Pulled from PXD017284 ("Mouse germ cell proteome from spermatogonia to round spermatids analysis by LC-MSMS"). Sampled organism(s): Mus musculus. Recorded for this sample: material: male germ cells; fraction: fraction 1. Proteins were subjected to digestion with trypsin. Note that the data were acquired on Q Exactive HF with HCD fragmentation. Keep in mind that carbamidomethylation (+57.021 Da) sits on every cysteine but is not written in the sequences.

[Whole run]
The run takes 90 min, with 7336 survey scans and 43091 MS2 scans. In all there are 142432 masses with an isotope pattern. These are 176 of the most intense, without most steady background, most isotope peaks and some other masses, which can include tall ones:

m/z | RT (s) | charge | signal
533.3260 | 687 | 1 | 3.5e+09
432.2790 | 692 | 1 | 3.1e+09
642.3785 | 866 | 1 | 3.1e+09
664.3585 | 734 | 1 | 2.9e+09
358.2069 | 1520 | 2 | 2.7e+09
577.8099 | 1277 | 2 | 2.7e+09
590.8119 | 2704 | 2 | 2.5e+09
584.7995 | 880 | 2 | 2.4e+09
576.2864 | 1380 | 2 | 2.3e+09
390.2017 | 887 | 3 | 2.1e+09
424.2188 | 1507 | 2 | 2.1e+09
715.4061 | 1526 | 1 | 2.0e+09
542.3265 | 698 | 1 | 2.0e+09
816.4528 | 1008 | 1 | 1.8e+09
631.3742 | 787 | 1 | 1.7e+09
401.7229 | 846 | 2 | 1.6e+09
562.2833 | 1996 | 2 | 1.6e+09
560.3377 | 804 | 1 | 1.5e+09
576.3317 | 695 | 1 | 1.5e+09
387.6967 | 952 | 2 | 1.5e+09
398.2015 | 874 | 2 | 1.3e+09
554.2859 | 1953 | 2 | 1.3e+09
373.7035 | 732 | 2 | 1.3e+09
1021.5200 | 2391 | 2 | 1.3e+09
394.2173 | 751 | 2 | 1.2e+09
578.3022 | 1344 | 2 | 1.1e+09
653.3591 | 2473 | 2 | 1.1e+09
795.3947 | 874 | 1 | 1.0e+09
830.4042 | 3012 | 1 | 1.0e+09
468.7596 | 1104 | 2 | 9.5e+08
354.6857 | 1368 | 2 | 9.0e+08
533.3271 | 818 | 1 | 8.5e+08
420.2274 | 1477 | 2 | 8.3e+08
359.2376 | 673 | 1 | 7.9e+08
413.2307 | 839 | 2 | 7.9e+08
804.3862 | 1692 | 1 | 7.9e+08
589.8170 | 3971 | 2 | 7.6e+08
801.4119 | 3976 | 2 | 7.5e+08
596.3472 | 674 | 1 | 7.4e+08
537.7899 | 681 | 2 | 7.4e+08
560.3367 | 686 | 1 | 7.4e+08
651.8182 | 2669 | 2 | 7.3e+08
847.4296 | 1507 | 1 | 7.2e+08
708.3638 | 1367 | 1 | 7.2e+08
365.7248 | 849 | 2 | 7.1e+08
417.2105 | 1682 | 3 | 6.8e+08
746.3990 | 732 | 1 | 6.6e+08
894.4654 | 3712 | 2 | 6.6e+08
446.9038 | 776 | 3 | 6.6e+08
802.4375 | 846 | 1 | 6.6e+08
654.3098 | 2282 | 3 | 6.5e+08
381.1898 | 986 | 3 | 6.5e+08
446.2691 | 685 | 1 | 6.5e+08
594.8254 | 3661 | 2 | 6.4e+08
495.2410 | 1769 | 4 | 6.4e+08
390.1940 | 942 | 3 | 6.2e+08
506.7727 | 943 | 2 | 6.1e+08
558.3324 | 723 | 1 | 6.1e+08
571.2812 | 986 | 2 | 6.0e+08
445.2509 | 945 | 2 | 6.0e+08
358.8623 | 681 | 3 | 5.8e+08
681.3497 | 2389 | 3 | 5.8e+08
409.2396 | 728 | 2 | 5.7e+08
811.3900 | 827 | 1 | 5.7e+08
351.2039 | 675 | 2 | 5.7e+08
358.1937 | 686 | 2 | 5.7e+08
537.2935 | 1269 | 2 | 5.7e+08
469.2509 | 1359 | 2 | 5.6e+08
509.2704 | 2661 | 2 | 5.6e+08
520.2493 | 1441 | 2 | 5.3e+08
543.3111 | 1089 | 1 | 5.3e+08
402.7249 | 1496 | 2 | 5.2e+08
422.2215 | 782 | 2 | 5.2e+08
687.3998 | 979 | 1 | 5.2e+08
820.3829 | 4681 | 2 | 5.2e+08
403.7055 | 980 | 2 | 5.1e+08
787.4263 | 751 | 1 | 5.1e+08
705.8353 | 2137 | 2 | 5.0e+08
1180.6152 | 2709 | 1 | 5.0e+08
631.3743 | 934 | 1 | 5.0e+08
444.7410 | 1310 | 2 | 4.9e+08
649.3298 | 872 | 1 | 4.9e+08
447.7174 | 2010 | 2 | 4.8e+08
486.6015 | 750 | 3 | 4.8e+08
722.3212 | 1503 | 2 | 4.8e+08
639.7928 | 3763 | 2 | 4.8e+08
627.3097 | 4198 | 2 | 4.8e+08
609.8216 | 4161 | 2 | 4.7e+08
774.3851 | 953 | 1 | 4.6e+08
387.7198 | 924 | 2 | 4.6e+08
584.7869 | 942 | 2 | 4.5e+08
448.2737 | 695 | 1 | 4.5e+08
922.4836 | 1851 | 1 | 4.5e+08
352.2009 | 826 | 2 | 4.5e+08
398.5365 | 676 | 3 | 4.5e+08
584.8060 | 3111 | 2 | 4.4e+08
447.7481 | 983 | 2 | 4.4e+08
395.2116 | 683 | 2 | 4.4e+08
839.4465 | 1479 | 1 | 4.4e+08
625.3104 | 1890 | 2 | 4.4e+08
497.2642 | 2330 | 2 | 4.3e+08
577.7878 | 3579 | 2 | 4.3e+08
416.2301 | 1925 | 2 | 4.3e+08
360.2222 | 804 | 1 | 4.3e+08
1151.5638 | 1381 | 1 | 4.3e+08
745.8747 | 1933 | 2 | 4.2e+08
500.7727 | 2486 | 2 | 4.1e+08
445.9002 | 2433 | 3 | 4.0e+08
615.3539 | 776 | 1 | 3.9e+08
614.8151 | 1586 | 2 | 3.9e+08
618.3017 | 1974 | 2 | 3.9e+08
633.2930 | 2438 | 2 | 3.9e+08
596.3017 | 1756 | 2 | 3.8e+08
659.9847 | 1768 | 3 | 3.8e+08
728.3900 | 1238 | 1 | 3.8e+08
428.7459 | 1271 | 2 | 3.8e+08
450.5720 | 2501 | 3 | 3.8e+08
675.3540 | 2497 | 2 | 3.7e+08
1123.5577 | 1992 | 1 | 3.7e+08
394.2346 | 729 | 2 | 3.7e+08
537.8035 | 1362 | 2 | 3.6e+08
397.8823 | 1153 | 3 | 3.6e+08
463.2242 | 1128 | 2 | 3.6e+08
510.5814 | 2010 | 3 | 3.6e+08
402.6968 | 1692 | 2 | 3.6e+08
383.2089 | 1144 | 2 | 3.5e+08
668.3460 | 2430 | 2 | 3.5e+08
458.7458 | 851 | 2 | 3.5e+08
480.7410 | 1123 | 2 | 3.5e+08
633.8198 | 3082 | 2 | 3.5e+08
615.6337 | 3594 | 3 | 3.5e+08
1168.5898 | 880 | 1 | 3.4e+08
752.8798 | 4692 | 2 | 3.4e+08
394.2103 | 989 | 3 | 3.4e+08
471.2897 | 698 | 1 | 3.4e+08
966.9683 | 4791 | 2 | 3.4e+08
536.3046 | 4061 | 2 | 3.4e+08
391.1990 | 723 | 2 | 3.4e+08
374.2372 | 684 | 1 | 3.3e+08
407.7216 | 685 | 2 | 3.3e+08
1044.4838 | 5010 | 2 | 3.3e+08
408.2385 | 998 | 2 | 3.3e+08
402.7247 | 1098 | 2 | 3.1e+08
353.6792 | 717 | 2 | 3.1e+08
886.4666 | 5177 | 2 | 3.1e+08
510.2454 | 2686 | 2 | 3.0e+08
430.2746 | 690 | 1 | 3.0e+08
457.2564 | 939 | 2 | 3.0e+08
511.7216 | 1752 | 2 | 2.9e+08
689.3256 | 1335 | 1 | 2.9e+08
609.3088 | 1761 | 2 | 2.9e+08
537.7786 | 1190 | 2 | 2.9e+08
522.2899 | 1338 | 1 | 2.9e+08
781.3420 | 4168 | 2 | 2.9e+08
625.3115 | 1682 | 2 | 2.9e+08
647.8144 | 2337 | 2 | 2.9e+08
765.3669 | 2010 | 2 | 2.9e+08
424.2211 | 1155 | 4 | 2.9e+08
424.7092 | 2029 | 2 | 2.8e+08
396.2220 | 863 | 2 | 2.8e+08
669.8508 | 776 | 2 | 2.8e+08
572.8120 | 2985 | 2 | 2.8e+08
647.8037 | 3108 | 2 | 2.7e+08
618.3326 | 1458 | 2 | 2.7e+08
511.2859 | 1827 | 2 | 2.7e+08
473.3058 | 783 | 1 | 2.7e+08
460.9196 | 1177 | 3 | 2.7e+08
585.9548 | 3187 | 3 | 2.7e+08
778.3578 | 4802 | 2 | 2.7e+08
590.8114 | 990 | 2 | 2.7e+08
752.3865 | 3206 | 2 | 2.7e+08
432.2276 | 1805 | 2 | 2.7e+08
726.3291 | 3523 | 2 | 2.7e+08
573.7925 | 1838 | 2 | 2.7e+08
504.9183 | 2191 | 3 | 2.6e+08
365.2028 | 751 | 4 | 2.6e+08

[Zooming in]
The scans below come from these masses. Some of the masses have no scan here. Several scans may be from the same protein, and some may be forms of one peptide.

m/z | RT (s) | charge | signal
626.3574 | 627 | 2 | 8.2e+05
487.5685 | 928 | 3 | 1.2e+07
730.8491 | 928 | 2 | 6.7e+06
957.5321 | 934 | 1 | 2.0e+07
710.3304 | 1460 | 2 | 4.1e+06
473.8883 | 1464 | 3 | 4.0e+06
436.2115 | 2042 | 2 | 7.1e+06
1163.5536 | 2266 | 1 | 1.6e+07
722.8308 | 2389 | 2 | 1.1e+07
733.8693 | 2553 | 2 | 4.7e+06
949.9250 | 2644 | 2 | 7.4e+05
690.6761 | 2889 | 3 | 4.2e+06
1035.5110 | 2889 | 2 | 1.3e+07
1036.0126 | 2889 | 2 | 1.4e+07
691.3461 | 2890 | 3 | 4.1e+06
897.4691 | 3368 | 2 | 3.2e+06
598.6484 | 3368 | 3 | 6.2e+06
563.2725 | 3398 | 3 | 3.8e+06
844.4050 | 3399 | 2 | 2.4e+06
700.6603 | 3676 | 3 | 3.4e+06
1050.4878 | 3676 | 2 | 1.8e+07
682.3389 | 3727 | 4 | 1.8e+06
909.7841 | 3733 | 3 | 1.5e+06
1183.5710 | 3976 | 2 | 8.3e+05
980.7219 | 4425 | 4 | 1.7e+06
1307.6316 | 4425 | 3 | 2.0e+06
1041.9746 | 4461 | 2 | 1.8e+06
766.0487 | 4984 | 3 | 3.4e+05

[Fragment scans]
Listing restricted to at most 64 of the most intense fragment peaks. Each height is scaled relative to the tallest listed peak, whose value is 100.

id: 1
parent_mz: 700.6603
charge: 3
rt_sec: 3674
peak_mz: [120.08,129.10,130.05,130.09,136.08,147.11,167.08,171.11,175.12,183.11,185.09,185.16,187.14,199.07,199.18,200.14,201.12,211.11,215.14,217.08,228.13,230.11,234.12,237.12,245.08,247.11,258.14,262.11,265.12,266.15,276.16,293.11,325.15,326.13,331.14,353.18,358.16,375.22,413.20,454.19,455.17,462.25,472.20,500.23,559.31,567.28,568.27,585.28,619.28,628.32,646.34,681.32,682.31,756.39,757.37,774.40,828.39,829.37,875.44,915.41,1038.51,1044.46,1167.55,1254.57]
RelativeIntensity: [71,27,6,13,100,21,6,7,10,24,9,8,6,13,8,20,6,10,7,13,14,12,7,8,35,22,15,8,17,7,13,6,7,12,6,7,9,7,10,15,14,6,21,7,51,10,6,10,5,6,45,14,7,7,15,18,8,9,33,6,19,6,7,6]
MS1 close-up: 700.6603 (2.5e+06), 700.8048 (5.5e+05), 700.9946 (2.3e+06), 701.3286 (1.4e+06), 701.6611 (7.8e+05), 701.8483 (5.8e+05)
Best candidate: QVDEINFSEYTQSPSVEK
How sure: 99%
Protein: Transcription initiation factor TFIID subunit 7-like (Taf7l, Q9D3R9)
Fragment assignments:
* 147.11 = y_1
* 276.16 = y_2
* 375.22 = y_3
* 462.25 = y_4
* 559.31 = y_5
* 646.34 = y_6
* 774.40 = y_7
* 875.44 = y_8
* 1038.51 = y_9
* 1167.55 = y_10
* 1254.57 = y_11
* 228.13 = b_2
* 472.20 = b_4
* 585.28 = b_5
* 129.10 = y_1-H2O
* 130.09 = y_1-NH3
* 258.14 = y_2-H2O
* 628.32 = y_6-H2O
* 756.39 = y_7-H2O
* 757.37 = y_7-NH3
* 619.28 = y_11-NH3^2
* 211.11 = b_2-NH3
* 325.15 = b_3-H2O
* 326.13 = b_3-NH3
* 454.19 = b_4-H2O
* 455.17 = b_4-NH3
* 567.28 = b_5-H2O
* 568.27 = b_5-NH3
* 681.32 = b_6-H2O
* 828.39 = b_7-H2O
* 829.37 = b_7-NH3
* 915.41 = b_8-H2O
* 1044.46 = b_9-H2O
* 200.14 = a_2
* 167.08 = internal SP-H2O
* 185.09 = internal SP
* 230.11 = internal TQ
* 237.12 = internal YT-CO
* 245.08 = internal DE
* 247.11 = internal YT-H2O
* 265.12 = internal YT
* 293.11 = internal EY
* 358.16 = internal DEI
* 413.20 = internal PSVE
* 120.08 = F immonium
* 136.08 = Y immonium

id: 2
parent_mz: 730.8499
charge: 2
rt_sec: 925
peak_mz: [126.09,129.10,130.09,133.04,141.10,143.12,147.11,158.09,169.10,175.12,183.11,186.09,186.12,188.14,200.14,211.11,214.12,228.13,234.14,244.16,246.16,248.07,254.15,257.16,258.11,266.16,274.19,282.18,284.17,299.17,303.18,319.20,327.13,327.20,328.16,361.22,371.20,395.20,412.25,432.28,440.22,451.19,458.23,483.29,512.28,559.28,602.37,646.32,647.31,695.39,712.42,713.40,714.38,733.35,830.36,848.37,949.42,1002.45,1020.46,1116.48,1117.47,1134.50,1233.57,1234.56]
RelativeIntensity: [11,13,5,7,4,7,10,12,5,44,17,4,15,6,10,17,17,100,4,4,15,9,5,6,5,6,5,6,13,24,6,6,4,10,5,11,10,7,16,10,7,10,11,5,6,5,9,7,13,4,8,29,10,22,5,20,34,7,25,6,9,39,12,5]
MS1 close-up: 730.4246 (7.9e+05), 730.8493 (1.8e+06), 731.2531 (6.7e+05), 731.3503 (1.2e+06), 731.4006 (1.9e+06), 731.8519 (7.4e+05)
Best candidate: LNVNATDSSTSSHK
How sure: 99%
Protein: General transcription factor IIH subunit 1 (Gtf2h1, Q9DBA9)
Fragment assignments:
* 147.11 = y_1
* 284.17 = y_2
* 371.20 = y_3
* 458.23 = y_4
* 559.28 = y_5
* 646.32 = y_6
* 733.35 = y_7
* 848.37 = y_8
* 949.42 = y_9
* 1020.46 = y_10
* 1134.50 = y_11
* 1233.57 = y_12
* 228.13 = b_2
* 327.20 = b_3
* 512.28 = b_5
* 129.10 = y_1-H2O
* 130.09 = y_1-NH3
* 266.16 = y_2-H2O
* 440.22 = y_4-H2O
* 830.36 = y_8-H2O
* 1002.45 = y_10-H2O
* 1116.48 = y_11-H2O
* 1117.47 = y_11-NH3
* 211.11 = b_2-NH3
* 200.14 = a_2
* 158.09 = internal NA-CO
* 186.09 = internal NA
* 186.12 = internal NV-CO
* 214.12 = internal NV
* 328.16 = internal NVN

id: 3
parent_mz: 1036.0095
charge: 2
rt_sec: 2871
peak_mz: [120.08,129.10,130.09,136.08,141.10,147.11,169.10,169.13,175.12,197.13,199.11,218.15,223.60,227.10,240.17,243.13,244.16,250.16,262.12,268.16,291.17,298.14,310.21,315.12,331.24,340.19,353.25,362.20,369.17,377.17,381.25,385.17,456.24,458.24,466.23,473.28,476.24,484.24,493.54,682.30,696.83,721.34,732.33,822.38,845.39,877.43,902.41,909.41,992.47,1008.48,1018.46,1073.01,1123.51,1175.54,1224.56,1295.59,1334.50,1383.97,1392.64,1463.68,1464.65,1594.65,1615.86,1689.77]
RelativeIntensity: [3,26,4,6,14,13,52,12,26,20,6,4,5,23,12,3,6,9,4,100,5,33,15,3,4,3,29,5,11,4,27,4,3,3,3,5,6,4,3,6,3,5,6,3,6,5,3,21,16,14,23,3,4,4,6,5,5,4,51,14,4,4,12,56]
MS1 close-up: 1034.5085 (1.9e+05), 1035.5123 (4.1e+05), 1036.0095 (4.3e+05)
Best candidate: APVIPEAPATDVSTTEEAGSK isolated at M+1
How sure: 99%
Protein: Transcription initiation factor TFIID subunit 7-like (Taf7l, Q9D3R9)
Fragment assignments:
* 147.11 = y_1
* 291.17 = y_3
* 362.20 = y_4
* 721.34 = y_7
* 822.38 = y_8
* 909.41 = y_9
* 1008.48 = y_10
* 1123.51 = y_11
* 1224.56 = y_12
* 1295.59 = y_13
* 1392.64 = y_14
* 696.83 = y_14^2
* 1463.68 = y_15
* 732.33 = y_15^2
* 1689.77 = y_17
* 845.39 = y_17^2
* 169.10 = b_2
* 268.16 = b_3
* 381.25 = b_4
* 129.10 = y_1-H2O
* 130.09 = y_1-NH3
* 250.16 = b_3-H2O
* 141.10 = a_2
* 240.17 = a_3
* 353.25 = a_4
* 169.13 = internal PV-CO
* 197.13 = internal PV
* 199.11 = internal PE-CO
* 227.10 = internal PE
* 298.14 = internal PEA
* 310.21 = internal PVI
* 340.19 = internal IPE
* 369.17 = internal EAPA
* 385.17 = internal PATD
* 466.23 = internal PEAPA

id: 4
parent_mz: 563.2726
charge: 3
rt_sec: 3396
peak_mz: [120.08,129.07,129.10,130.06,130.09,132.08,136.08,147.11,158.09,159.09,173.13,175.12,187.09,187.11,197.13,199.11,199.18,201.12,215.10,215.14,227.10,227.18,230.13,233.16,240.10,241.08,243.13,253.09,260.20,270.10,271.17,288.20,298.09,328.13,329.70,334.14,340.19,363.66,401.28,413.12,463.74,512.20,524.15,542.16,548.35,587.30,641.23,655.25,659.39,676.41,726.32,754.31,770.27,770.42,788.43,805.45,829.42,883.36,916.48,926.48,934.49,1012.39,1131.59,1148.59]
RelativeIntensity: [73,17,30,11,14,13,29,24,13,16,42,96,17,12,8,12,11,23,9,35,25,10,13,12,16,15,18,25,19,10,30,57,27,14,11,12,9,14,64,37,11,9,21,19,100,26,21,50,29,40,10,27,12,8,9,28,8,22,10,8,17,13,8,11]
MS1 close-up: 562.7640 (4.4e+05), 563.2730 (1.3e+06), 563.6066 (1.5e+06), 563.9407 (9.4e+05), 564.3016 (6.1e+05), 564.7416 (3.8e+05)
Best candidate: LECHDVEEQFILR
How sure: 99%
Protein: Transcription initiation factor TFIID subunit 7-like (Taf7l, Q9D3R9)
Fragment assignments:
* 175.12 = y_1
* 288.20 = y_2
* 401.28 = y_3
* 548.35 = y_4
* 676.41 = y_5
* 805.45 = y_6
* 934.49 = y_7
* 1148.59 = y_9
* 243.13 = b_2
* 655.25 = b_5
* 328.13 = b_5^2
* 754.31 = b_6
* 883.36 = b_7
* 1012.39 = b_8
* 158.09 = y_1-NH3
* 271.17 = y_2-NH3
* 659.39 = y_5-NH3
* 788.43 = y_6-NH3
* 916.48 = y_7-H2O
* 215.14 = a_2
* 726.32 = a_6
* 187.11 = internal DV-CO
* 199.18 = internal IL-CO
* 215.10 = internal DV
* 227.18 = internal IL
* 253.09 = internal HD
* 270.10 = internal CH-CO
* 298.09 = internal CH
* 413.12 = internal CHD
* 542.16 = internal ECHD
* 120.08 = F immonium

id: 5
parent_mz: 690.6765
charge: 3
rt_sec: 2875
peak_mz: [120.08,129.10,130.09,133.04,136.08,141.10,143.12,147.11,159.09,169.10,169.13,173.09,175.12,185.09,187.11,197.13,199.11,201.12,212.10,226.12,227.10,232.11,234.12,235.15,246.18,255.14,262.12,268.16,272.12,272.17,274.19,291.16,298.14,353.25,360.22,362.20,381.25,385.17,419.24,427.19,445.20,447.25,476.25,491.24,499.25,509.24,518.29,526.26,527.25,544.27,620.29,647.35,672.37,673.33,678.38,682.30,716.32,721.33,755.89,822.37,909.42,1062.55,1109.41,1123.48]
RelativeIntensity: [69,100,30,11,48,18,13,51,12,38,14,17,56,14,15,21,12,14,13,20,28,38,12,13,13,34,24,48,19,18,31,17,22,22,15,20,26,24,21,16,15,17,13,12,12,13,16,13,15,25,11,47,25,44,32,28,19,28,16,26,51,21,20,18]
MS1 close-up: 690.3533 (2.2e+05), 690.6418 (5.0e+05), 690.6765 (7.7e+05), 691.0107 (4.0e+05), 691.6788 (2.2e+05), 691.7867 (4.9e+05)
Best candidate: APVIPEAPATDVSTTEEAGSK
How sure: 99%
Protein: Transcription initiation factor TFIID subunit 7-like (Taf7l, Q9D3R9)
Fragment assignments:
* 147.11 = y_1
* 291.16 = y_3
* 362.20 = y_4
* 491.24 = y_5
* 620.29 = y_6
* 721.33 = y_7
* 822.37 = y_8
* 909.42 = y_9
* 169.10 = b_2
* 268.16 = b_3
* 381.25 = b_4
* 678.38 = b_7
* 1062.55 = b_11
* 129.10 = y_1-H2O
* 130.09 = y_1-NH3
* 173.09 = y_4-NH3^2
* 141.10 = a_2
* 353.25 = a_4
* 298.14 = internal PEA
* 385.17 = internal PATD

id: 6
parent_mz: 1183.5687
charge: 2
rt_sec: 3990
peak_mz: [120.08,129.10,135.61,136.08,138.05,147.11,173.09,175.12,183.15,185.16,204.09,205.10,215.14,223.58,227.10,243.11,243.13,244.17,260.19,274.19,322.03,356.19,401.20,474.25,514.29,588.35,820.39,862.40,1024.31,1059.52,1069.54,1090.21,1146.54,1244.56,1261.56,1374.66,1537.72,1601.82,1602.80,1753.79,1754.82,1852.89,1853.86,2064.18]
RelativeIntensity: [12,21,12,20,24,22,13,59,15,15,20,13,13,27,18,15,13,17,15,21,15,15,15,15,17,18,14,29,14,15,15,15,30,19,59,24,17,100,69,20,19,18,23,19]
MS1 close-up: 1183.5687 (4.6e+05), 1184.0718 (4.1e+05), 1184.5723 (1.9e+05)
Best candidate: LTEAVVTDYLN(+0.98)SGNANDAVSGVR
How sure: 98%
Protein: Eukaryotic translation initiation factor 4 gamma 2 (Eif4g2, Q62448)
Fragment assignments:
* 175.12 = y_1
* 274.19 = y_2
* 588.35 = y_6
* 1059.52 = y_11
* 1146.54 = y_12
* 1261.56 = y_13
* 1374.66 = y_14
* 1537.72 = y_15
* 1753.79 = y_17
* 1852.89 = y_18
* 215.14 = b_2
* 514.29 = b_5
* 1244.56 = y_13-NH3
* 243.11 = internal GNA
* 136.08 = Y immonium

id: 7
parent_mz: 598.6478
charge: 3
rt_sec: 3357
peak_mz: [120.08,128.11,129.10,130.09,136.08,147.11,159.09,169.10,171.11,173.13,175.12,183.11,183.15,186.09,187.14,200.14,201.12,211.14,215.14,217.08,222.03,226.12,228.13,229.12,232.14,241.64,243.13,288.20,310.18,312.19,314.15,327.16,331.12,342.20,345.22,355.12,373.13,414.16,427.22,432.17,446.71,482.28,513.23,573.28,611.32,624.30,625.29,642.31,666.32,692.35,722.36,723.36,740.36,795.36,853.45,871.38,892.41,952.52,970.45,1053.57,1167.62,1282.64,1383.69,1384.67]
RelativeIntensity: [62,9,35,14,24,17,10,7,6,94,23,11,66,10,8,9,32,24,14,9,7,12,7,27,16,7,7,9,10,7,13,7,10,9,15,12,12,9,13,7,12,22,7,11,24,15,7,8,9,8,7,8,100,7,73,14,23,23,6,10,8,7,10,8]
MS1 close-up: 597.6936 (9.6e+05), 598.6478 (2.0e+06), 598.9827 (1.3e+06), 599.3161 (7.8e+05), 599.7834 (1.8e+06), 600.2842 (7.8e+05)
Best candidate: TVPLTDNTVIEEHLGR
How sure: 99%
Protein: Large ribosomal subunit protein uL30-like 1 (Rpl7l1, Q9D8M4)
Fragment assignments:
* 175.12 = y_1
* 232.14 = y_2
* 345.22 = y_3
* 482.28 = y_4
* 241.64 = y_4^2
* 611.32 = y_5
* 740.36 = y_6
* 853.45 = y_7
* 952.52 = y_8
* 1053.57 = y_9
* 1282.64 = y_11
* 1383.69 = y_12
* 692.35 = y_12^2
* 201.12 = b_2
* 722.36 = y_6-H2O
* 183.11 = b_2-H2O
* 723.36 = b_7-H2O
* 173.13 = a_2
* 171.11 = internal LG
* 183.15 = internal PL-CO
* 187.14 = internal LT-CO
* 211.14 = internal PL
* 215.14 = internal LT
* 217.08 = internal TD
* 243.13 = internal IE
* 312.19 = internal PLT
* 331.12 = internal TDN
* 342.20 = internal VIE
* 432.17 = internal TDNT
* 642.31 = internal PLTDNT

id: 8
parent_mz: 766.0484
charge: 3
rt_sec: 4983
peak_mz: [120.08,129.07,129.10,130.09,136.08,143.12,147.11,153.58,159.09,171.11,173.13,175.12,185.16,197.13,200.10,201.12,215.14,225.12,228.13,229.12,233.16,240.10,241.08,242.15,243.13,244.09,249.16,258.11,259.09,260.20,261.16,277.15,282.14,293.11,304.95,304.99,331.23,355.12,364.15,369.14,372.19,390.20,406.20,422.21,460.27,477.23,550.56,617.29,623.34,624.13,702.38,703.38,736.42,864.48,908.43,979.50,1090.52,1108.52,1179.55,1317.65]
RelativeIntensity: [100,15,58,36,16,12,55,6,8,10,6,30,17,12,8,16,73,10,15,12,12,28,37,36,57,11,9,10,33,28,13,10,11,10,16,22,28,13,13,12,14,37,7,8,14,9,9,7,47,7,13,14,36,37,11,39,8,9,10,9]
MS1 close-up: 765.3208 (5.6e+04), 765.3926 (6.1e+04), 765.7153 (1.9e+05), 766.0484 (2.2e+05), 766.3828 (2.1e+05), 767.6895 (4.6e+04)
Best candidate: ELFLQAVEEEQN(+0.98)GALYEAIK isolated at M+1
How sure: 90%
Protein: F-box only protein 9 (Fbxo9, Q8BK06)
Fragment assignments:
* 147.11 = y_1
* 260.20 = y_2
* 331.23 = y_3
* 460.27 = y_4
* 623.34 = y_5
* 736.42 = y_6
* 864.48 = y_8
* 979.50 = y_9
* 243.13 = b_2
* 390.20 = b_3
* 702.38 = b_6
* 129.10 = y_1-H2O
* 130.09 = y_1-NH3
* 1090.52 = y_10-NH3
* 225.12 = b_2-H2O
* 372.19 = b_3-H2O
* 215.14 = a_2
* 129.07 = internal GA
* 143.12 = internal AV-CO
* 171.11 = internal AV
* 200.10 = internal QA
* 201.12 = internal VE-CO
* 229.12 = internal VE
* 233.16 = internal LF-CO
* 240.10 = internal EQ-H2O
* 241.08 = internal EE-H2O
* 242.15 = internal LQ
* 244.09 = internal QN(+0.98)
* 249.16 = internal LY-CO
* 258.11 = internal EQ
* 259.09 = internal EE
* 261.16 = internal LF
* 277.15 = internal LY
* 293.11 = internal YE
* 364.15 = internal YEA
* 406.20 = internal LYE
* 477.23 = internal ALYE
* 120.08 = F immonium
* 136.08 = Y immonium
* 703.38 = b_6 M+1

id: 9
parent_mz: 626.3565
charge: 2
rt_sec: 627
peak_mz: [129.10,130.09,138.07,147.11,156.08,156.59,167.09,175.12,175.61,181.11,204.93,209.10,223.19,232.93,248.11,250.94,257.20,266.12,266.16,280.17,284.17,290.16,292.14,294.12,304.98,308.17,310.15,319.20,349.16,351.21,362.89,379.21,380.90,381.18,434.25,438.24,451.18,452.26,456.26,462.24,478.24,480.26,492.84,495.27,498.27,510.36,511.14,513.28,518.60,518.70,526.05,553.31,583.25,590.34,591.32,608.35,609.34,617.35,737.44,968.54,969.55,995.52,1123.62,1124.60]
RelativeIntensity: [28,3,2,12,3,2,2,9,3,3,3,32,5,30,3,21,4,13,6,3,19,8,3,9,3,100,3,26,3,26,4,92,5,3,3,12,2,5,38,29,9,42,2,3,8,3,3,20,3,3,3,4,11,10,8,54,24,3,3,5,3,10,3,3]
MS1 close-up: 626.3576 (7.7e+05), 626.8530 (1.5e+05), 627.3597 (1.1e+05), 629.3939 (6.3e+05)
Best candidate: KKEEKPLDHK
How sure: 90%
Protein: F-box only protein 9 (Fbxo9, Q8BK06)
Fragment assignments:
* 147.11 = y_1
* 284.17 = y_2
* 609.34 = y_5
* 737.44 = y_6
* 995.52 = y_8
* 498.27 = y_8^2
* 1123.62 = y_9
* 257.20 = b_2
* 968.54 = b_8
* 553.31 = b_9^2
* 129.10 = y_1-H2O
* 130.09 = y_1-NH3
* 381.18 = y_3-H2O
* 591.32 = y_5-H2O
* 617.35 = prec-H2O^2

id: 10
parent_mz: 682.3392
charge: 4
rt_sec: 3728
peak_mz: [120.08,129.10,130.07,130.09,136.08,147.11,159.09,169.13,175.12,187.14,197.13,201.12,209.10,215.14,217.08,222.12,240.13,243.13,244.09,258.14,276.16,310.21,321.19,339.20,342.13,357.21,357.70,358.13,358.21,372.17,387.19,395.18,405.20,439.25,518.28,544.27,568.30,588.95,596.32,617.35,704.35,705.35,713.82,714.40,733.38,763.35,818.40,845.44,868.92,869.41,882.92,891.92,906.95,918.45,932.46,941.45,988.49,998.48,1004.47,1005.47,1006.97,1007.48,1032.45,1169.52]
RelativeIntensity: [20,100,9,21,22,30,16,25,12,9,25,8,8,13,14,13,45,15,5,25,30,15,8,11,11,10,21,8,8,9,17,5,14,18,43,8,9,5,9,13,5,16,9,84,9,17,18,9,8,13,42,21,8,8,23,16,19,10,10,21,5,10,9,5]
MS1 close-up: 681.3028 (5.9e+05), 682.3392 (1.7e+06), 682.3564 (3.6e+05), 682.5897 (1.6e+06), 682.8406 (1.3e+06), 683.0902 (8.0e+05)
Best candidate: EKVWAHYEERPVEEVMPVLEEK
How sure: 99%
Protein: Staphylococcal nuclease domain-containing protein 1 (Snd1, Q78PY7)
Fragment assignments:
* 147.11 = y_1
* 276.16 = y_2
* 405.20 = y_3
* 518.28 = y_4
* 617.35 = y_5
* 714.40 = y_6
* 357.70 = y_6^2
* 845.44 = y_7
* 906.95 = y_15^2
* 988.49 = y_16^2
* 258.14 = b_2
* 357.21 = b_3
* 891.92 = b_14^2
* 941.45 = b_15^2
* 1006.97 = b_16^2
* 129.10 = y_1-H2O
* 130.09 = y_1-NH3
* 387.19 = y_3-H2O
* 240.13 = b_2-H2O
* 339.20 = b_3-H2O
* 596.32 = b_5-H2O
* 733.38 = b_6-H2O
* 704.35 = b_11-H2O^2
* 818.40 = b_13-H2O^2
* 882.92 = b_14-H2O^2
* 932.46 = b_15-H2O^2
* 998.48 = b_16-NH3^2
* 169.13 = internal PV-CO
* 197.13 = internal PV
* 209.10 = internal AH
* 215.14 = internal LE-CO
* 243.13 = internal LE
* 310.21 = internal PVL
* 372.17 = internal LEE
* 439.25 = internal PVLE
* 136.08 = Y immonium
* 159.09 = W immonium
* 1007.48 = b_16^2 M+1

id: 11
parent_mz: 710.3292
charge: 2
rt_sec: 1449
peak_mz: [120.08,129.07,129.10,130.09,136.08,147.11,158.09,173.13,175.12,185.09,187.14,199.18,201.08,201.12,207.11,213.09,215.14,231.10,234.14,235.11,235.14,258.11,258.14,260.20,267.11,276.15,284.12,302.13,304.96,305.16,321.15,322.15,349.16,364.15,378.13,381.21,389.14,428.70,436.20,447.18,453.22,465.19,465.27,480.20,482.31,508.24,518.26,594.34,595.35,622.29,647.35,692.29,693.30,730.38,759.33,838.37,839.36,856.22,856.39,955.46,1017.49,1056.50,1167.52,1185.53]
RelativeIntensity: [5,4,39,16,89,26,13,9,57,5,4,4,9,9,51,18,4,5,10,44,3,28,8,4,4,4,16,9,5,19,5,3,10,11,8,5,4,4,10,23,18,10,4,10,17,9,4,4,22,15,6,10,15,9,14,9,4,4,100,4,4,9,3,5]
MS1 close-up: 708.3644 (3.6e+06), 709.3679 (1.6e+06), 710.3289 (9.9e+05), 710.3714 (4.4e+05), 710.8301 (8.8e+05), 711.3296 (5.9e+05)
Best candidate: YAETVPHNMTEK
How sure: 99%
Protein: General transcription factor IIH subunit 1 (Gtf2h1, Q9DBA9)
Fragment assignments:
* 147.11 = y_1
* 276.15 = y_2
* 508.24 = y_4
* 622.29 = y_5
* 759.33 = y_6
* 856.39 = y_7
* 428.70 = y_7^2
* 955.46 = y_8
* 1056.50 = y_9
* 1185.53 = y_10
* 235.11 = b_2
* 364.15 = b_3
* 465.19 = b_4
* 129.10 = y_1-H2O
* 130.09 = y_1-NH3
* 258.14 = y_2-H2O
* 838.37 = y_7-H2O
* 839.36 = y_7-NH3
* 1167.52 = y_10-H2O
* 447.18 = b_4-H2O
* 207.11 = a_2
* 173.13 = internal TV-CO
* 201.08 = internal AE
* 201.12 = internal TV
* 213.09 = internal ET-H2O
* 231.10 = internal ET
* 284.12 = internal AET-H2O
* 302.13 = internal AET
* 349.16 = internal PHN
* 480.20 = internal PHNM
* 136.08 = Y immonium

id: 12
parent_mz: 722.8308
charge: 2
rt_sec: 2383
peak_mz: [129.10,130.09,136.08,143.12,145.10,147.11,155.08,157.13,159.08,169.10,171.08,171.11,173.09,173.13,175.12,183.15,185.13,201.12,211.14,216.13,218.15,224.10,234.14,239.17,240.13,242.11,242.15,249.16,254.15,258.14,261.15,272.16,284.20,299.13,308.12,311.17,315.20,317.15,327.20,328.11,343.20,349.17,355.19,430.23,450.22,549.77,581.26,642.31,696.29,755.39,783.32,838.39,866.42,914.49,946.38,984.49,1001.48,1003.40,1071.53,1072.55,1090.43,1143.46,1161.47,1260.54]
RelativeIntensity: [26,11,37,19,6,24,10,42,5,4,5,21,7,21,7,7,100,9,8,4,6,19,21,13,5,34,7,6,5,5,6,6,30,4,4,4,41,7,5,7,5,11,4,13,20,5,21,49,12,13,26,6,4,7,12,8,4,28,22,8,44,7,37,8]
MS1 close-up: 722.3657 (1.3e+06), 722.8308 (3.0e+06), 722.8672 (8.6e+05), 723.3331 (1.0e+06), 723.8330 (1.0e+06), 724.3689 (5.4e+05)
Best candidate: LAVASGYSDMTDSK
How sure: 99%
Protein: Isoform 2 of Probable E3 ubiquitin-protein ligase DTX2 (Dtx2, Q8R3P2-2) (or a close relative)
Fragment assignments:
* 147.11 = y_1
* 234.14 = y_2
* 349.17 = y_3
* 450.22 = y_4
* 581.26 = y_5
* 696.29 = y_6
* 783.32 = y_7
* 946.38 = y_8
* 1003.40 = y_9
* 1090.43 = y_10
* 1161.47 = y_11
* 1260.54 = y_12
* 185.13 = b_2
* 284.20 = b_3
* 129.10 = y_1-H2O
* 130.09 = y_1-NH3
* 216.13 = y_2-H2O
* 1143.46 = y_11-H2O
* 157.13 = a_2
* 143.12 = internal AV-CO
* 159.08 = internal AS
* 171.11 = internal AV
* 240.13 = internal VAS-H2O
* 242.15 = internal AVA
* 258.14 = internal VAS
* 308.12 = internal SGY
* 136.08 = Y immonium

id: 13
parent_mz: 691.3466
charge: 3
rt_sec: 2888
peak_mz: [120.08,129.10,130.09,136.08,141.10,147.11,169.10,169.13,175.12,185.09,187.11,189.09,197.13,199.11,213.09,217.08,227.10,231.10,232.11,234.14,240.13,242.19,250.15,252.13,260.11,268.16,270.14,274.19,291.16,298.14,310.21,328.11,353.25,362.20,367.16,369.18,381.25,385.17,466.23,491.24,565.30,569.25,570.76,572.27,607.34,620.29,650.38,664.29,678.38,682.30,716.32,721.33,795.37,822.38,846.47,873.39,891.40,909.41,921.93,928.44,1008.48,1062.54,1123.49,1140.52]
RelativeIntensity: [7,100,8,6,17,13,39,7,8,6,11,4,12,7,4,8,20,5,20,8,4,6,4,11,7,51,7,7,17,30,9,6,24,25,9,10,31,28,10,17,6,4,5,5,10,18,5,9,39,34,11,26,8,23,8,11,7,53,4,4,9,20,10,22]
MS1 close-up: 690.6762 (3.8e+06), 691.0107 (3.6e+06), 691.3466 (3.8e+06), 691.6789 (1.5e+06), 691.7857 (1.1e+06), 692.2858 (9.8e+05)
Best candidate: APVIPEAPATDVSTTEEAGSK isolated at M+2
How sure: 99%
Protein: Transcription initiation factor TFIID subunit 7-like (Taf7l, Q9D3R9)
Fragment assignments:
* 147.11 = y_1
* 234.14 = y_2
* 291.16 = y_3
* 362.20 = y_4
* 491.24 = y_5
* 620.29 = y_6
* 721.33 = y_7
* 822.38 = y_8
* 909.41 = y_9
* 1008.48 = y_10
* 169.10 = b_2
* 268.16 = b_3
* 381.25 = b_4
* 607.34 = b_6
* 678.38 = b_7
* 846.47 = b_9
* 1062.54 = b_11
* 129.10 = y_1-H2O
* 130.09 = y_1-NH3
* 891.40 = y_9-H2O
* 250.15 = b_3-H2O
* 141.10 = a_2
* 353.25 = a_4
* 650.38 = a_7
* 169.13 = internal PV-CO
* 187.11 = internal VS
* 189.09 = internal ST
* 197.13 = internal PV
* 199.11 = internal PE-CO
* 213.09 = internal TE-H2O
* 217.08 = internal TD
* 227.10 = internal PE
* 231.10 = internal TE
* 240.13 = internal APA
* 252.13 = internal PAT-H2O
* 270.14 = internal PAT
* 298.14 = internal PEA
* 310.21 = internal PVI
* 369.18 = internal EAPA
* 385.17 = internal PATD
* 466.23 = internal PEAPA

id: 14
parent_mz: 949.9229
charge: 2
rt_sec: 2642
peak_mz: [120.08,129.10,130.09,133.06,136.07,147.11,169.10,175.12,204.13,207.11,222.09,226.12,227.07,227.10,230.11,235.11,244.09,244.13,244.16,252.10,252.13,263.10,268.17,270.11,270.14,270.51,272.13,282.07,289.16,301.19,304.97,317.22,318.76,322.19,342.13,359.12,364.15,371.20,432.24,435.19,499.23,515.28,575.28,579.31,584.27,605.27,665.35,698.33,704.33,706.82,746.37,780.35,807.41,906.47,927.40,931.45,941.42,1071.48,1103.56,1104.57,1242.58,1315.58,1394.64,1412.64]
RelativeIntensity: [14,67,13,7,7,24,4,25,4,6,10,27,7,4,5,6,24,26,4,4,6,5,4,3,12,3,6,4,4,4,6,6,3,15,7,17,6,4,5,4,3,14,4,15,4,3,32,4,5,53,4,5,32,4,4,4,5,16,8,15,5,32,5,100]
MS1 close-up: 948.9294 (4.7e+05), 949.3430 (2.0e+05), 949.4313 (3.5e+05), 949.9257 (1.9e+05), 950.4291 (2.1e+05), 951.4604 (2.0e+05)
Best candidate: DQDKPPFGSFDSGASTSR
How sure: 90%
Protein: Nucleoporin NUP42 (Nup42, Q8CIC2)
Fragment assignments:
* 175.12 = y_1
* 780.35 = y_8
* 1071.48 = y_11
* 1315.58 = y_13
* 1412.64 = y_14
* 706.82 = y_14^2
* 244.09 = b_2
* 359.12 = b_3
* 584.27 = b_5
* 1394.64 = y_14-H2O
* 227.07 = b_2-NH3
* 941.42 = prec-NH3^2
* 120.08 = F immonium

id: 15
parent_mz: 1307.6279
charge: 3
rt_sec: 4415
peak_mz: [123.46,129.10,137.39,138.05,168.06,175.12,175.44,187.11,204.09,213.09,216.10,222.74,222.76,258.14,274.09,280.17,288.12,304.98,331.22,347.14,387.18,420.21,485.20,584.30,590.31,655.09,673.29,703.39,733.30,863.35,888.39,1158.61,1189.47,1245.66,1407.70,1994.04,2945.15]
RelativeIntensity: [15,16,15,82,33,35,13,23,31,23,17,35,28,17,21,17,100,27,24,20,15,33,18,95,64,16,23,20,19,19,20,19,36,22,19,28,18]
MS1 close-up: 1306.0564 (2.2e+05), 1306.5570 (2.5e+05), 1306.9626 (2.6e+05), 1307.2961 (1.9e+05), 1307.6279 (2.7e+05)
Best candidate: TADVSQMLVCSPEGEPHSPPEEPVVSTGPTVIGISEGK isolated at M+3
How sure: 60%
Other candidates: something unlisted (confidence 40%)
Protein: Transcription initiation factor TFIID subunit 7-like (Taf7l, Q9D3R9), if the peptide is right
Fragment assignments:
* 420.21 = y_4
* 590.31 = y_6
* 703.39 = y_7
* 1158.61 = y_12
* 1245.66 = y_13
* 288.12 = b_3
* 387.18 = b_4
* 733.30 = b_7
* 129.10 = y_1-H2O
* 187.11 = y_2-NH3
* 258.14 = y_5-H2O^2
* 347.14 = internal SQM

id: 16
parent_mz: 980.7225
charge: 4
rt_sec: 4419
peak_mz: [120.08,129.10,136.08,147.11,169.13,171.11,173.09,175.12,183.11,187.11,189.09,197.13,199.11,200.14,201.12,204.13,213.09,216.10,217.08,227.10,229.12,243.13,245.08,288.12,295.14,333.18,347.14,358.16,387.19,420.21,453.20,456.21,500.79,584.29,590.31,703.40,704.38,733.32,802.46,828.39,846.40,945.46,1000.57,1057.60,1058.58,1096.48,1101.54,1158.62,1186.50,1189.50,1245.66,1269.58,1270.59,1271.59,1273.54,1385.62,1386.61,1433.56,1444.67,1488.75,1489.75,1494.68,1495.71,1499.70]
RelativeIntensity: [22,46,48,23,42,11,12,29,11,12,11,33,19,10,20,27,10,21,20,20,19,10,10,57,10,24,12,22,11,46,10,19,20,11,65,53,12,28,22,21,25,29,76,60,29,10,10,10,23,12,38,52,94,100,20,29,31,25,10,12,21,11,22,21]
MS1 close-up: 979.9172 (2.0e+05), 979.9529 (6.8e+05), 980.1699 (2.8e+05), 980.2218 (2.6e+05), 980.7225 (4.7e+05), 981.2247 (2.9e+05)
Best candidate: TADVSQMLVCSPEGEPHSPPEEPVVSTGPTVIGISEGK isolated at M+2
How sure: 90%
Protein: Transcription initiation factor TFIID subunit 7-like (Taf7l, Q9D3R9)
Fragment assignments:
* 147.11 = y_1
* 204.13 = y_2
* 333.18 = y_3
* 420.21 = y_4
* 590.31 = y_6
* 703.40 = y_7
* 802.46 = y_8
* 1000.57 = y_10
* 500.79 = y_10^2
* 1057.60 = y_11
* 1158.62 = y_12
* 1245.66 = y_13
* 173.09 = b_2
* 288.12 = b_3
* 387.19 = b_4
* 733.32 = b_7
* 846.40 = b_8
* 945.46 = b_9
* 1189.50 = b_22^2
* 129.10 = y_1-H2O
* 187.11 = y_2-NH3
* 456.21 = b_5-H2O
* 828.39 = b_8-H2O
* 1271.59 = b_12-H2O
* 169.13 = internal PV-CO
* 171.11 = internal IG
* 183.11 = internal TV-H2O
* 189.09 = internal ST
* 197.13 = internal PV
* 199.11 = internal PT
* 201.12 = internal TV
* 216.10 = internal SQ
* 217.08 = internal SE
* 227.10 = internal PE
* 347.14 = internal SQM
* 453.20 = internal PPEE

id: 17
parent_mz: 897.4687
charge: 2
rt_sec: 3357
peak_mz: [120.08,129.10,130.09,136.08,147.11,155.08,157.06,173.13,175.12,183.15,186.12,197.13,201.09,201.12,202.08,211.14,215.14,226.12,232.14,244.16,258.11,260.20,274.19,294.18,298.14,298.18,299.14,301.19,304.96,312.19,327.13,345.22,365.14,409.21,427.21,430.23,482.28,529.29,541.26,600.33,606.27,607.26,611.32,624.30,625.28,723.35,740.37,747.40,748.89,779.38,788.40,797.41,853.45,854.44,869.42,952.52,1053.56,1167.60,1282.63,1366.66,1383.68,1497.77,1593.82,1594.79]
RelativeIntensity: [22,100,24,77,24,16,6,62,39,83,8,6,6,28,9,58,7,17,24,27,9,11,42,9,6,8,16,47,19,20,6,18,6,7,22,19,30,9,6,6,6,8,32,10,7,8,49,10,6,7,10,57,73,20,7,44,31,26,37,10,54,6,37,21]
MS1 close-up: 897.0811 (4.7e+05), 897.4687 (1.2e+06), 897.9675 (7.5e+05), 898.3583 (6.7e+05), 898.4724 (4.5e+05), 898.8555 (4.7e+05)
The same neutral mass as scan 7, at another charge and at about the same time. Shared peaks include that scan's y_4, y_5, y_6, y_7, y_8, y_9, y_11 and y_12.
Best candidate: TVPLTDNTVIEEHLGR
How sure: 99%
Protein: Large ribosomal subunit protein uL30-like 1 (Rpl7l1, Q9D8M4)
Fragment assignments:
* 175.12 = y_1
* 232.14 = y_2
* 345.22 = y_3
* 482.28 = y_4
* 611.32 = y_5
* 740.37 = y_6
* 853.45 = y_7
* 952.52 = y_8
* 1053.56 = y_9
* 1167.60 = y_10
* 1282.63 = y_11
* 1383.68 = y_12
* 748.89 = y_13^2
* 1593.82 = y_14
* 797.41 = y_14^2
* 201.12 = b_2
* 298.18 = b_3
* 1366.66 = y_12-NH3
* 788.40 = y_14-H2O^2
* 723.35 = b_7-H2O
* 173.13 = a_2
* 183.15 = internal PL-CO
* 197.13 = internal VP
* 211.14 = internal PL
* 215.14 = internal LT
* 294.18 = internal PLT-H2O
* 312.19 = internal PLT
* 427.21 = internal PLTD
* 541.26 = internal PLTDN

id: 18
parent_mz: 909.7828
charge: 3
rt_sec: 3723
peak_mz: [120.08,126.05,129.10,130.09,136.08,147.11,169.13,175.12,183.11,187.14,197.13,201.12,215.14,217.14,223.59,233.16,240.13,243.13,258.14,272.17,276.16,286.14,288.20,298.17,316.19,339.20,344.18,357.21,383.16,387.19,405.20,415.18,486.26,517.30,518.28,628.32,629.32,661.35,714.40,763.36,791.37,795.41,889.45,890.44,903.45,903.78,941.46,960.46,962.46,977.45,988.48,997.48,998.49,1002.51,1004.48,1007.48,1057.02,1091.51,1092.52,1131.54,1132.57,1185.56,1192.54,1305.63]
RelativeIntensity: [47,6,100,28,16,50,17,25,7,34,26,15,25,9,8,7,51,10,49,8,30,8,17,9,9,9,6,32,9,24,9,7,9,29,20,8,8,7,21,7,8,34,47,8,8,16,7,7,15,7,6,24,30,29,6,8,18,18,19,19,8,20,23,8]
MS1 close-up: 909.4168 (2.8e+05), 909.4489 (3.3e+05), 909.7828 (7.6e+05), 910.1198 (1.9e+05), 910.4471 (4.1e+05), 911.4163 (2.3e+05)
Best candidate: EKVWAHYEERPVEEVMPVLEEK isolated at M+1
How sure: 99%
Protein: Staphylococcal nuclease domain-containing protein 1 (Snd1, Q78PY7)
Fragment assignments:
* 147.11 = y_1
* 276.16 = y_2
* 405.20 = y_3
* 518.28 = y_4
* 714.40 = y_6
* 988.48 = y_16^2
* 1057.02 = y_17^2
* 1092.52 = y_18^2
* 1185.56 = y_19^2
* 258.14 = b_2
* 357.21 = b_3
* 941.46 = b_15^2
* 129.10 = y_1-H2O
* 130.09 = y_1-NH3
* 387.19 = y_3-H2O
* 240.13 = b_2-H2O
* 339.20 = b_3-H2O
* 903.45 = prec-H2O^3
* 903.78 = prec-NH3^3
* 136.08 = Y immonium

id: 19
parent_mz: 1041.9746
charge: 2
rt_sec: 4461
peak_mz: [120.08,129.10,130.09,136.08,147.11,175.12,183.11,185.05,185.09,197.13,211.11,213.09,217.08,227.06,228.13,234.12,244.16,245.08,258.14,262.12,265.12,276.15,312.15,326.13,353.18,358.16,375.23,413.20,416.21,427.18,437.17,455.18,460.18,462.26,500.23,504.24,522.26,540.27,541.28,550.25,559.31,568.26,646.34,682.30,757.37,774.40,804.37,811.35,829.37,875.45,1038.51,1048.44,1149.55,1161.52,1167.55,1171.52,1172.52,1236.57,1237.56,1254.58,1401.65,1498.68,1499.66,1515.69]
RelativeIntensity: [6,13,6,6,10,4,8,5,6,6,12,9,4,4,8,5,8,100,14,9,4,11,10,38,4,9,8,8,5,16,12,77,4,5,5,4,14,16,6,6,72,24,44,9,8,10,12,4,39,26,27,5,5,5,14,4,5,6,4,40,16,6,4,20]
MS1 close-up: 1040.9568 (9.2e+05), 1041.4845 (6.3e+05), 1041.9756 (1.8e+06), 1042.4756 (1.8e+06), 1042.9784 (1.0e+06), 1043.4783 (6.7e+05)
Relative to scan 1, this peptide measures about 17.02 Da lighter. Shared peaks include scan 1's y_4, y_5, y_6, y_7, y_8, y_9, y_10 and y_11. Shifted by that mass: scan 1's b_2 to 211.11, b_4 to 455.18, b_5 to 568.26.
Best candidate: (-17.03)-QVDEINFSEYTQSPSVEK
How sure: 99%
Protein: Transcription initiation factor TFIID subunit 7-like (Taf7l, Q9D3R9)
Fragment assignments:
* 147.11 = y_1
* 276.15 = y_2
* 375.23 = y_3
* 462.26 = y_4
* 559.31 = y_5
* 646.34 = y_6
* 774.40 = y_7
* 875.45 = y_8
* 1038.51 = y_9
* 1167.55 = y_10
* 1254.58 = y_11
* 1401.65 = y_12
* 1515.69 = y_13
* 211.11 = b_2
* 326.13 = b_3
* 455.18 = b_4
* 568.26 = b_5
* 682.30 = b_6
* 829.37 = b_7
* 129.10 = y_1-H2O
* 130.09 = y_1-NH3
* 258.14 = y_2-H2O
* 757.37 = y_7-NH3
* 1149.55 = y_10-H2O
* 1236.57 = y_11-H2O
* 1237.56 = y_11-NH3
* 437.17 = b_4-H2O
* 550.25 = b_5-H2O
* 811.35 = b_7-H2O
* 183.11 = a_2
* 427.18 = a_4
* 540.27 = a_5
* 185.09 = internal SP
* 217.08 = internal SE
* 227.06 = internal DE-H2O
* 228.13 = internal IN
* 234.12 = internal NF-CO
* 245.08 = internal DE
* 262.12 = internal NF
* 265.12 = internal YT
* 358.16 = internal DEI
* 413.20 = internal PSVE
* 504.24 = internal EINF
* 120.08 = F immonium
* 136.08 = Y immonium

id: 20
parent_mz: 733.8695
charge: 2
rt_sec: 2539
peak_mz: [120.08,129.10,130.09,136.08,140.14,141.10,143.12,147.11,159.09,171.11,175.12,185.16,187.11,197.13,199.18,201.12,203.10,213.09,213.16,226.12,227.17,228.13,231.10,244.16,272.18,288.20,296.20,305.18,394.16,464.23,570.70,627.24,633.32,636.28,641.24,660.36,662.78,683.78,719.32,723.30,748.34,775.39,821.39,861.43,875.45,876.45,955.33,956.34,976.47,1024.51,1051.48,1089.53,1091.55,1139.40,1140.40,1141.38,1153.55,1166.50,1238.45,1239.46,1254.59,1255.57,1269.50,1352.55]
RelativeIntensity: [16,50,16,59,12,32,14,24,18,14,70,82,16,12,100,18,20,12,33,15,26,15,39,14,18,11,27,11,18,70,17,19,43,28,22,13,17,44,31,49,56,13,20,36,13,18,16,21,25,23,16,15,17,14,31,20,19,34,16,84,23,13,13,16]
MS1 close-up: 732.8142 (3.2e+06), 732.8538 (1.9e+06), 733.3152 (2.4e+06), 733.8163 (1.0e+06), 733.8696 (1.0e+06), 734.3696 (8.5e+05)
Best candidate: not identified

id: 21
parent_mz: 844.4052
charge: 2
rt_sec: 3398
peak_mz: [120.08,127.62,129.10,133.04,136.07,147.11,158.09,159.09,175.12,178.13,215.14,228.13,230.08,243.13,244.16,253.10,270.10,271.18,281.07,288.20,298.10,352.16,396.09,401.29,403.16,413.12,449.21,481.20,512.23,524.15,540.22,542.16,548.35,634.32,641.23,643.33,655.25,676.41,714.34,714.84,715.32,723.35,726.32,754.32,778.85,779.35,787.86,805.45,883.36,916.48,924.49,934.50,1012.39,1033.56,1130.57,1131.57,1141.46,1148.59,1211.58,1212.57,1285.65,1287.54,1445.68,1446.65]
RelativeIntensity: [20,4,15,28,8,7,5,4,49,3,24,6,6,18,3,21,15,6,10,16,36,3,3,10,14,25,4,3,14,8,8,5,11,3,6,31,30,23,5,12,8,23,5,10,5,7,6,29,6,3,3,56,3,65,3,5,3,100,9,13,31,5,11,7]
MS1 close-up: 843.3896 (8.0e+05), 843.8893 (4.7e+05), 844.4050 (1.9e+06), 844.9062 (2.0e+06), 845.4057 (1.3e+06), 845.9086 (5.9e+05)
Same neutral mass as scan 4, at another charge and at about the same time. Recurring here: scan 4's y_1, y_2, y_3, y_4, y_5, y_6, y_7 and y_9.
Best candidate: LECHDVEEQFILR
How sure: 99%
Protein: Transcription initiation factor TFIID subunit 7-like (Taf7l, Q9D3R9)
Fragment assignments:
* 175.12 = y_1
* 288.20 = y_2
* 401.29 = y_3
* 548.35 = y_4
* 676.41 = y_5
* 805.45 = y_6
* 934.50 = y_7
* 1033.56 = y_8
* 1148.59 = y_9
* 1285.65 = y_10
* 643.33 = y_10^2
* 1445.68 = y_11
* 723.35 = y_11^2
* 787.86 = y_12^2
* 243.13 = b_2
* 403.16 = b_3
* 540.22 = b_4
* 655.25 = b_5
* 754.32 = b_6
* 883.36 = b_7
* 1012.39 = b_8
* 158.09 = y_1-NH3
* 271.18 = y_2-NH3
* 916.48 = y_7-H2O
* 1130.57 = y_9-H2O
* 1131.57 = y_9-NH3
* 634.32 = y_10-H2O^2
* 714.34 = y_11-H2O^2
* 714.84 = y_11-NH3^2
* 778.85 = y_12-H2O^2
* 779.35 = y_12-NH3^2
* 215.14 = a_2
* 726.32 = a_6
* 270.10 = internal CH-CO
* 298.10 = internal CH
* 352.16 = internal HDV
* 413.12 = internal CHD
* 481.20 = internal HDVE
* 542.16 = internal ECHD
* 120.08 = F immonium
* 133.04 = C(cam) immonium

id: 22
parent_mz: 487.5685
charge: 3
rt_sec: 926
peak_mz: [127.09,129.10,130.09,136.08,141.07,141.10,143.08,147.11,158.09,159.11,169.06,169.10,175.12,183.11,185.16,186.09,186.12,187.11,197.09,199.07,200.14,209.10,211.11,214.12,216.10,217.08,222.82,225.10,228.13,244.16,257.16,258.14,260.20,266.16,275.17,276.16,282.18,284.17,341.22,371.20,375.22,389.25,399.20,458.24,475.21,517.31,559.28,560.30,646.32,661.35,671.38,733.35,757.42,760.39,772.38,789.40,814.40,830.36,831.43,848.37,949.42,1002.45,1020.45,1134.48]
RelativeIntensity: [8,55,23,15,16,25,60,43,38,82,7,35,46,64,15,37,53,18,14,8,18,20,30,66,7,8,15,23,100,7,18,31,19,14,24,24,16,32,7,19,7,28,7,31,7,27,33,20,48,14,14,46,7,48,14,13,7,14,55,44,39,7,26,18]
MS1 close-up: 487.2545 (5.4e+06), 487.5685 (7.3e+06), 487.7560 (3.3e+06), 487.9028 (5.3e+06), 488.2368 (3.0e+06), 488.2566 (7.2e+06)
Same neutral mass as scan 2, at another charge and at about the same time. Shared peaks include scan 2's y_3, y_4, y_5, y_7, y_8, y_9, y_10 and y_11.
Best candidate: LNVNATDSSTSSHK
How sure: 99%
Protein: General transcription factor IIH subunit 1 (Gtf2h1, Q9DBA9)
Fragment assignments:
* 147.11 = y_1
* 284.17 = y_2
* 371.20 = y_3
* 458.24 = y_4
* 559.28 = y_5
* 733.35 = y_7
* 848.37 = y_8
* 949.42 = y_9
* 475.21 = y_9^2
* 1020.45 = y_10
* 1134.48 = y_11
* 228.13 = b_2
* 129.10 = y_1-H2O
* 130.09 = y_1-NH3
* 266.16 = y_2-H2O
* 830.36 = y_8-H2O
* 1002.45 = y_10-H2O
* 211.11 = b_2-NH3
* 200.14 = a_2
* 399.20 = internal NVNA

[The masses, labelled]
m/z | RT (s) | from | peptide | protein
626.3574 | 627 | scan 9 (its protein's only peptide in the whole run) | KKEEKPLDHK | Fbxo9 (rests on one peptide)
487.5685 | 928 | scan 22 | LNVNATDSSTSSHK | Gtf2h1
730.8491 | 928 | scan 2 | LNVNATDSSTSSHK | Gtf2h1
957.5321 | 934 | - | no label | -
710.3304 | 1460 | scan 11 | YAETVPHNMTEK | Gtf2h1
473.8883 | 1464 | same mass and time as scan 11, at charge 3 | YAETVPHNMTEK | Gtf2h1
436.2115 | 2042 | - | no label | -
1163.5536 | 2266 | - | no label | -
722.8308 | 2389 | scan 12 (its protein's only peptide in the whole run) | LAVASGYSDMTDSK | Dtx2 (or a close relative) (rests on one peptide)
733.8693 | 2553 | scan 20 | no label | -
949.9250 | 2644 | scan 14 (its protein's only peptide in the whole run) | DQDKPPFGSFDSGASTSR | Nup42 (rests on one peptide)
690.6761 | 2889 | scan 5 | APVIPEAPATDVSTTEEAGSK | Taf7l
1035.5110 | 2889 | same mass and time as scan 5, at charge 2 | APVIPEAPATDVSTTEEAGSK | Taf7l
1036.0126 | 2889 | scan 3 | APVIPEAPATDVSTTEEAGSK isolated at M+1 | Taf7l
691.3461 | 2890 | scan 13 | APVIPEAPATDVSTTEEAGSK isolated at M+2 | Taf7l
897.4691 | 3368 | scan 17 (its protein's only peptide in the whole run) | TVPLTDNTVIEEHLGR | Rpl7l1 (rests on one peptide)
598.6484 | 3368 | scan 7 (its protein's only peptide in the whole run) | TVPLTDNTVIEEHLGR | Rpl7l1 (rests on one peptide)
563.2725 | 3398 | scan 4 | LECHDVEEQFILR | Taf7l
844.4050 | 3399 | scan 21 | LECHDVEEQFILR | Taf7l
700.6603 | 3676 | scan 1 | QVDEINFSEYTQSPSVEK | Taf7l
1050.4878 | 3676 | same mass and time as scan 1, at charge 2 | QVDEINFSEYTQSPSVEK | Taf7l
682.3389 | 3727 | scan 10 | EKVWAHYEERPVEEVMPVLEEK | Snd1
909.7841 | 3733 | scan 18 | EKVWAHYEERPVEEVMPVLEEK isolated at M+1 | Snd1
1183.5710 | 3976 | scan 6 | LTEAVVTDYLN(+0.98)SGNANDAVSGVR | Eif4g2
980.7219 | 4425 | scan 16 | TADVSQMLVCSPEGEPHSPPEEPVVSTGPTVIGISEGK isolated at M+2 | Taf7l
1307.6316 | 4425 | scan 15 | TADVSQMLVCSPEGEPHSPPEEPVVSTGPTVIGISEGK isolated at M+3 (uncertain) | Taf7l, if the peptide is right
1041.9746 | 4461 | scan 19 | (-17.03)-QVDEINFSEYTQSPSVEK | Taf7l
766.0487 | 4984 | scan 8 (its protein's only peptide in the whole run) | ELFLQAVEEEQN(+0.98)GALYEAIK isolated at M+1 | Fbxo9 (rests on one peptide)

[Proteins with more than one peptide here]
- Scans 1, 3, 4, 5, 13, 16, 19 and 21: 4 peptides of Transcription initiation factor TFIID subunit 7-like (Taf7l, Q9D3R9). These scans cover residues 23-43, 101-113, 182-219 and 255-272 of its 471 residues. Scan 15 may belong here too.
- Scans 2, 11 and 22: 2 peptides of General transcription factor IIH subunit 1 (Gtf2h1, Q9DBA9). These scans cover residues 147-160 and 206-217 of its 547 residues.
- Scans 8 and 9: 2 peptides of F-box only protein 9 (Fbxo9, Q8BK06). These scans cover residues 86-105 and 348-357 of its 437 residues.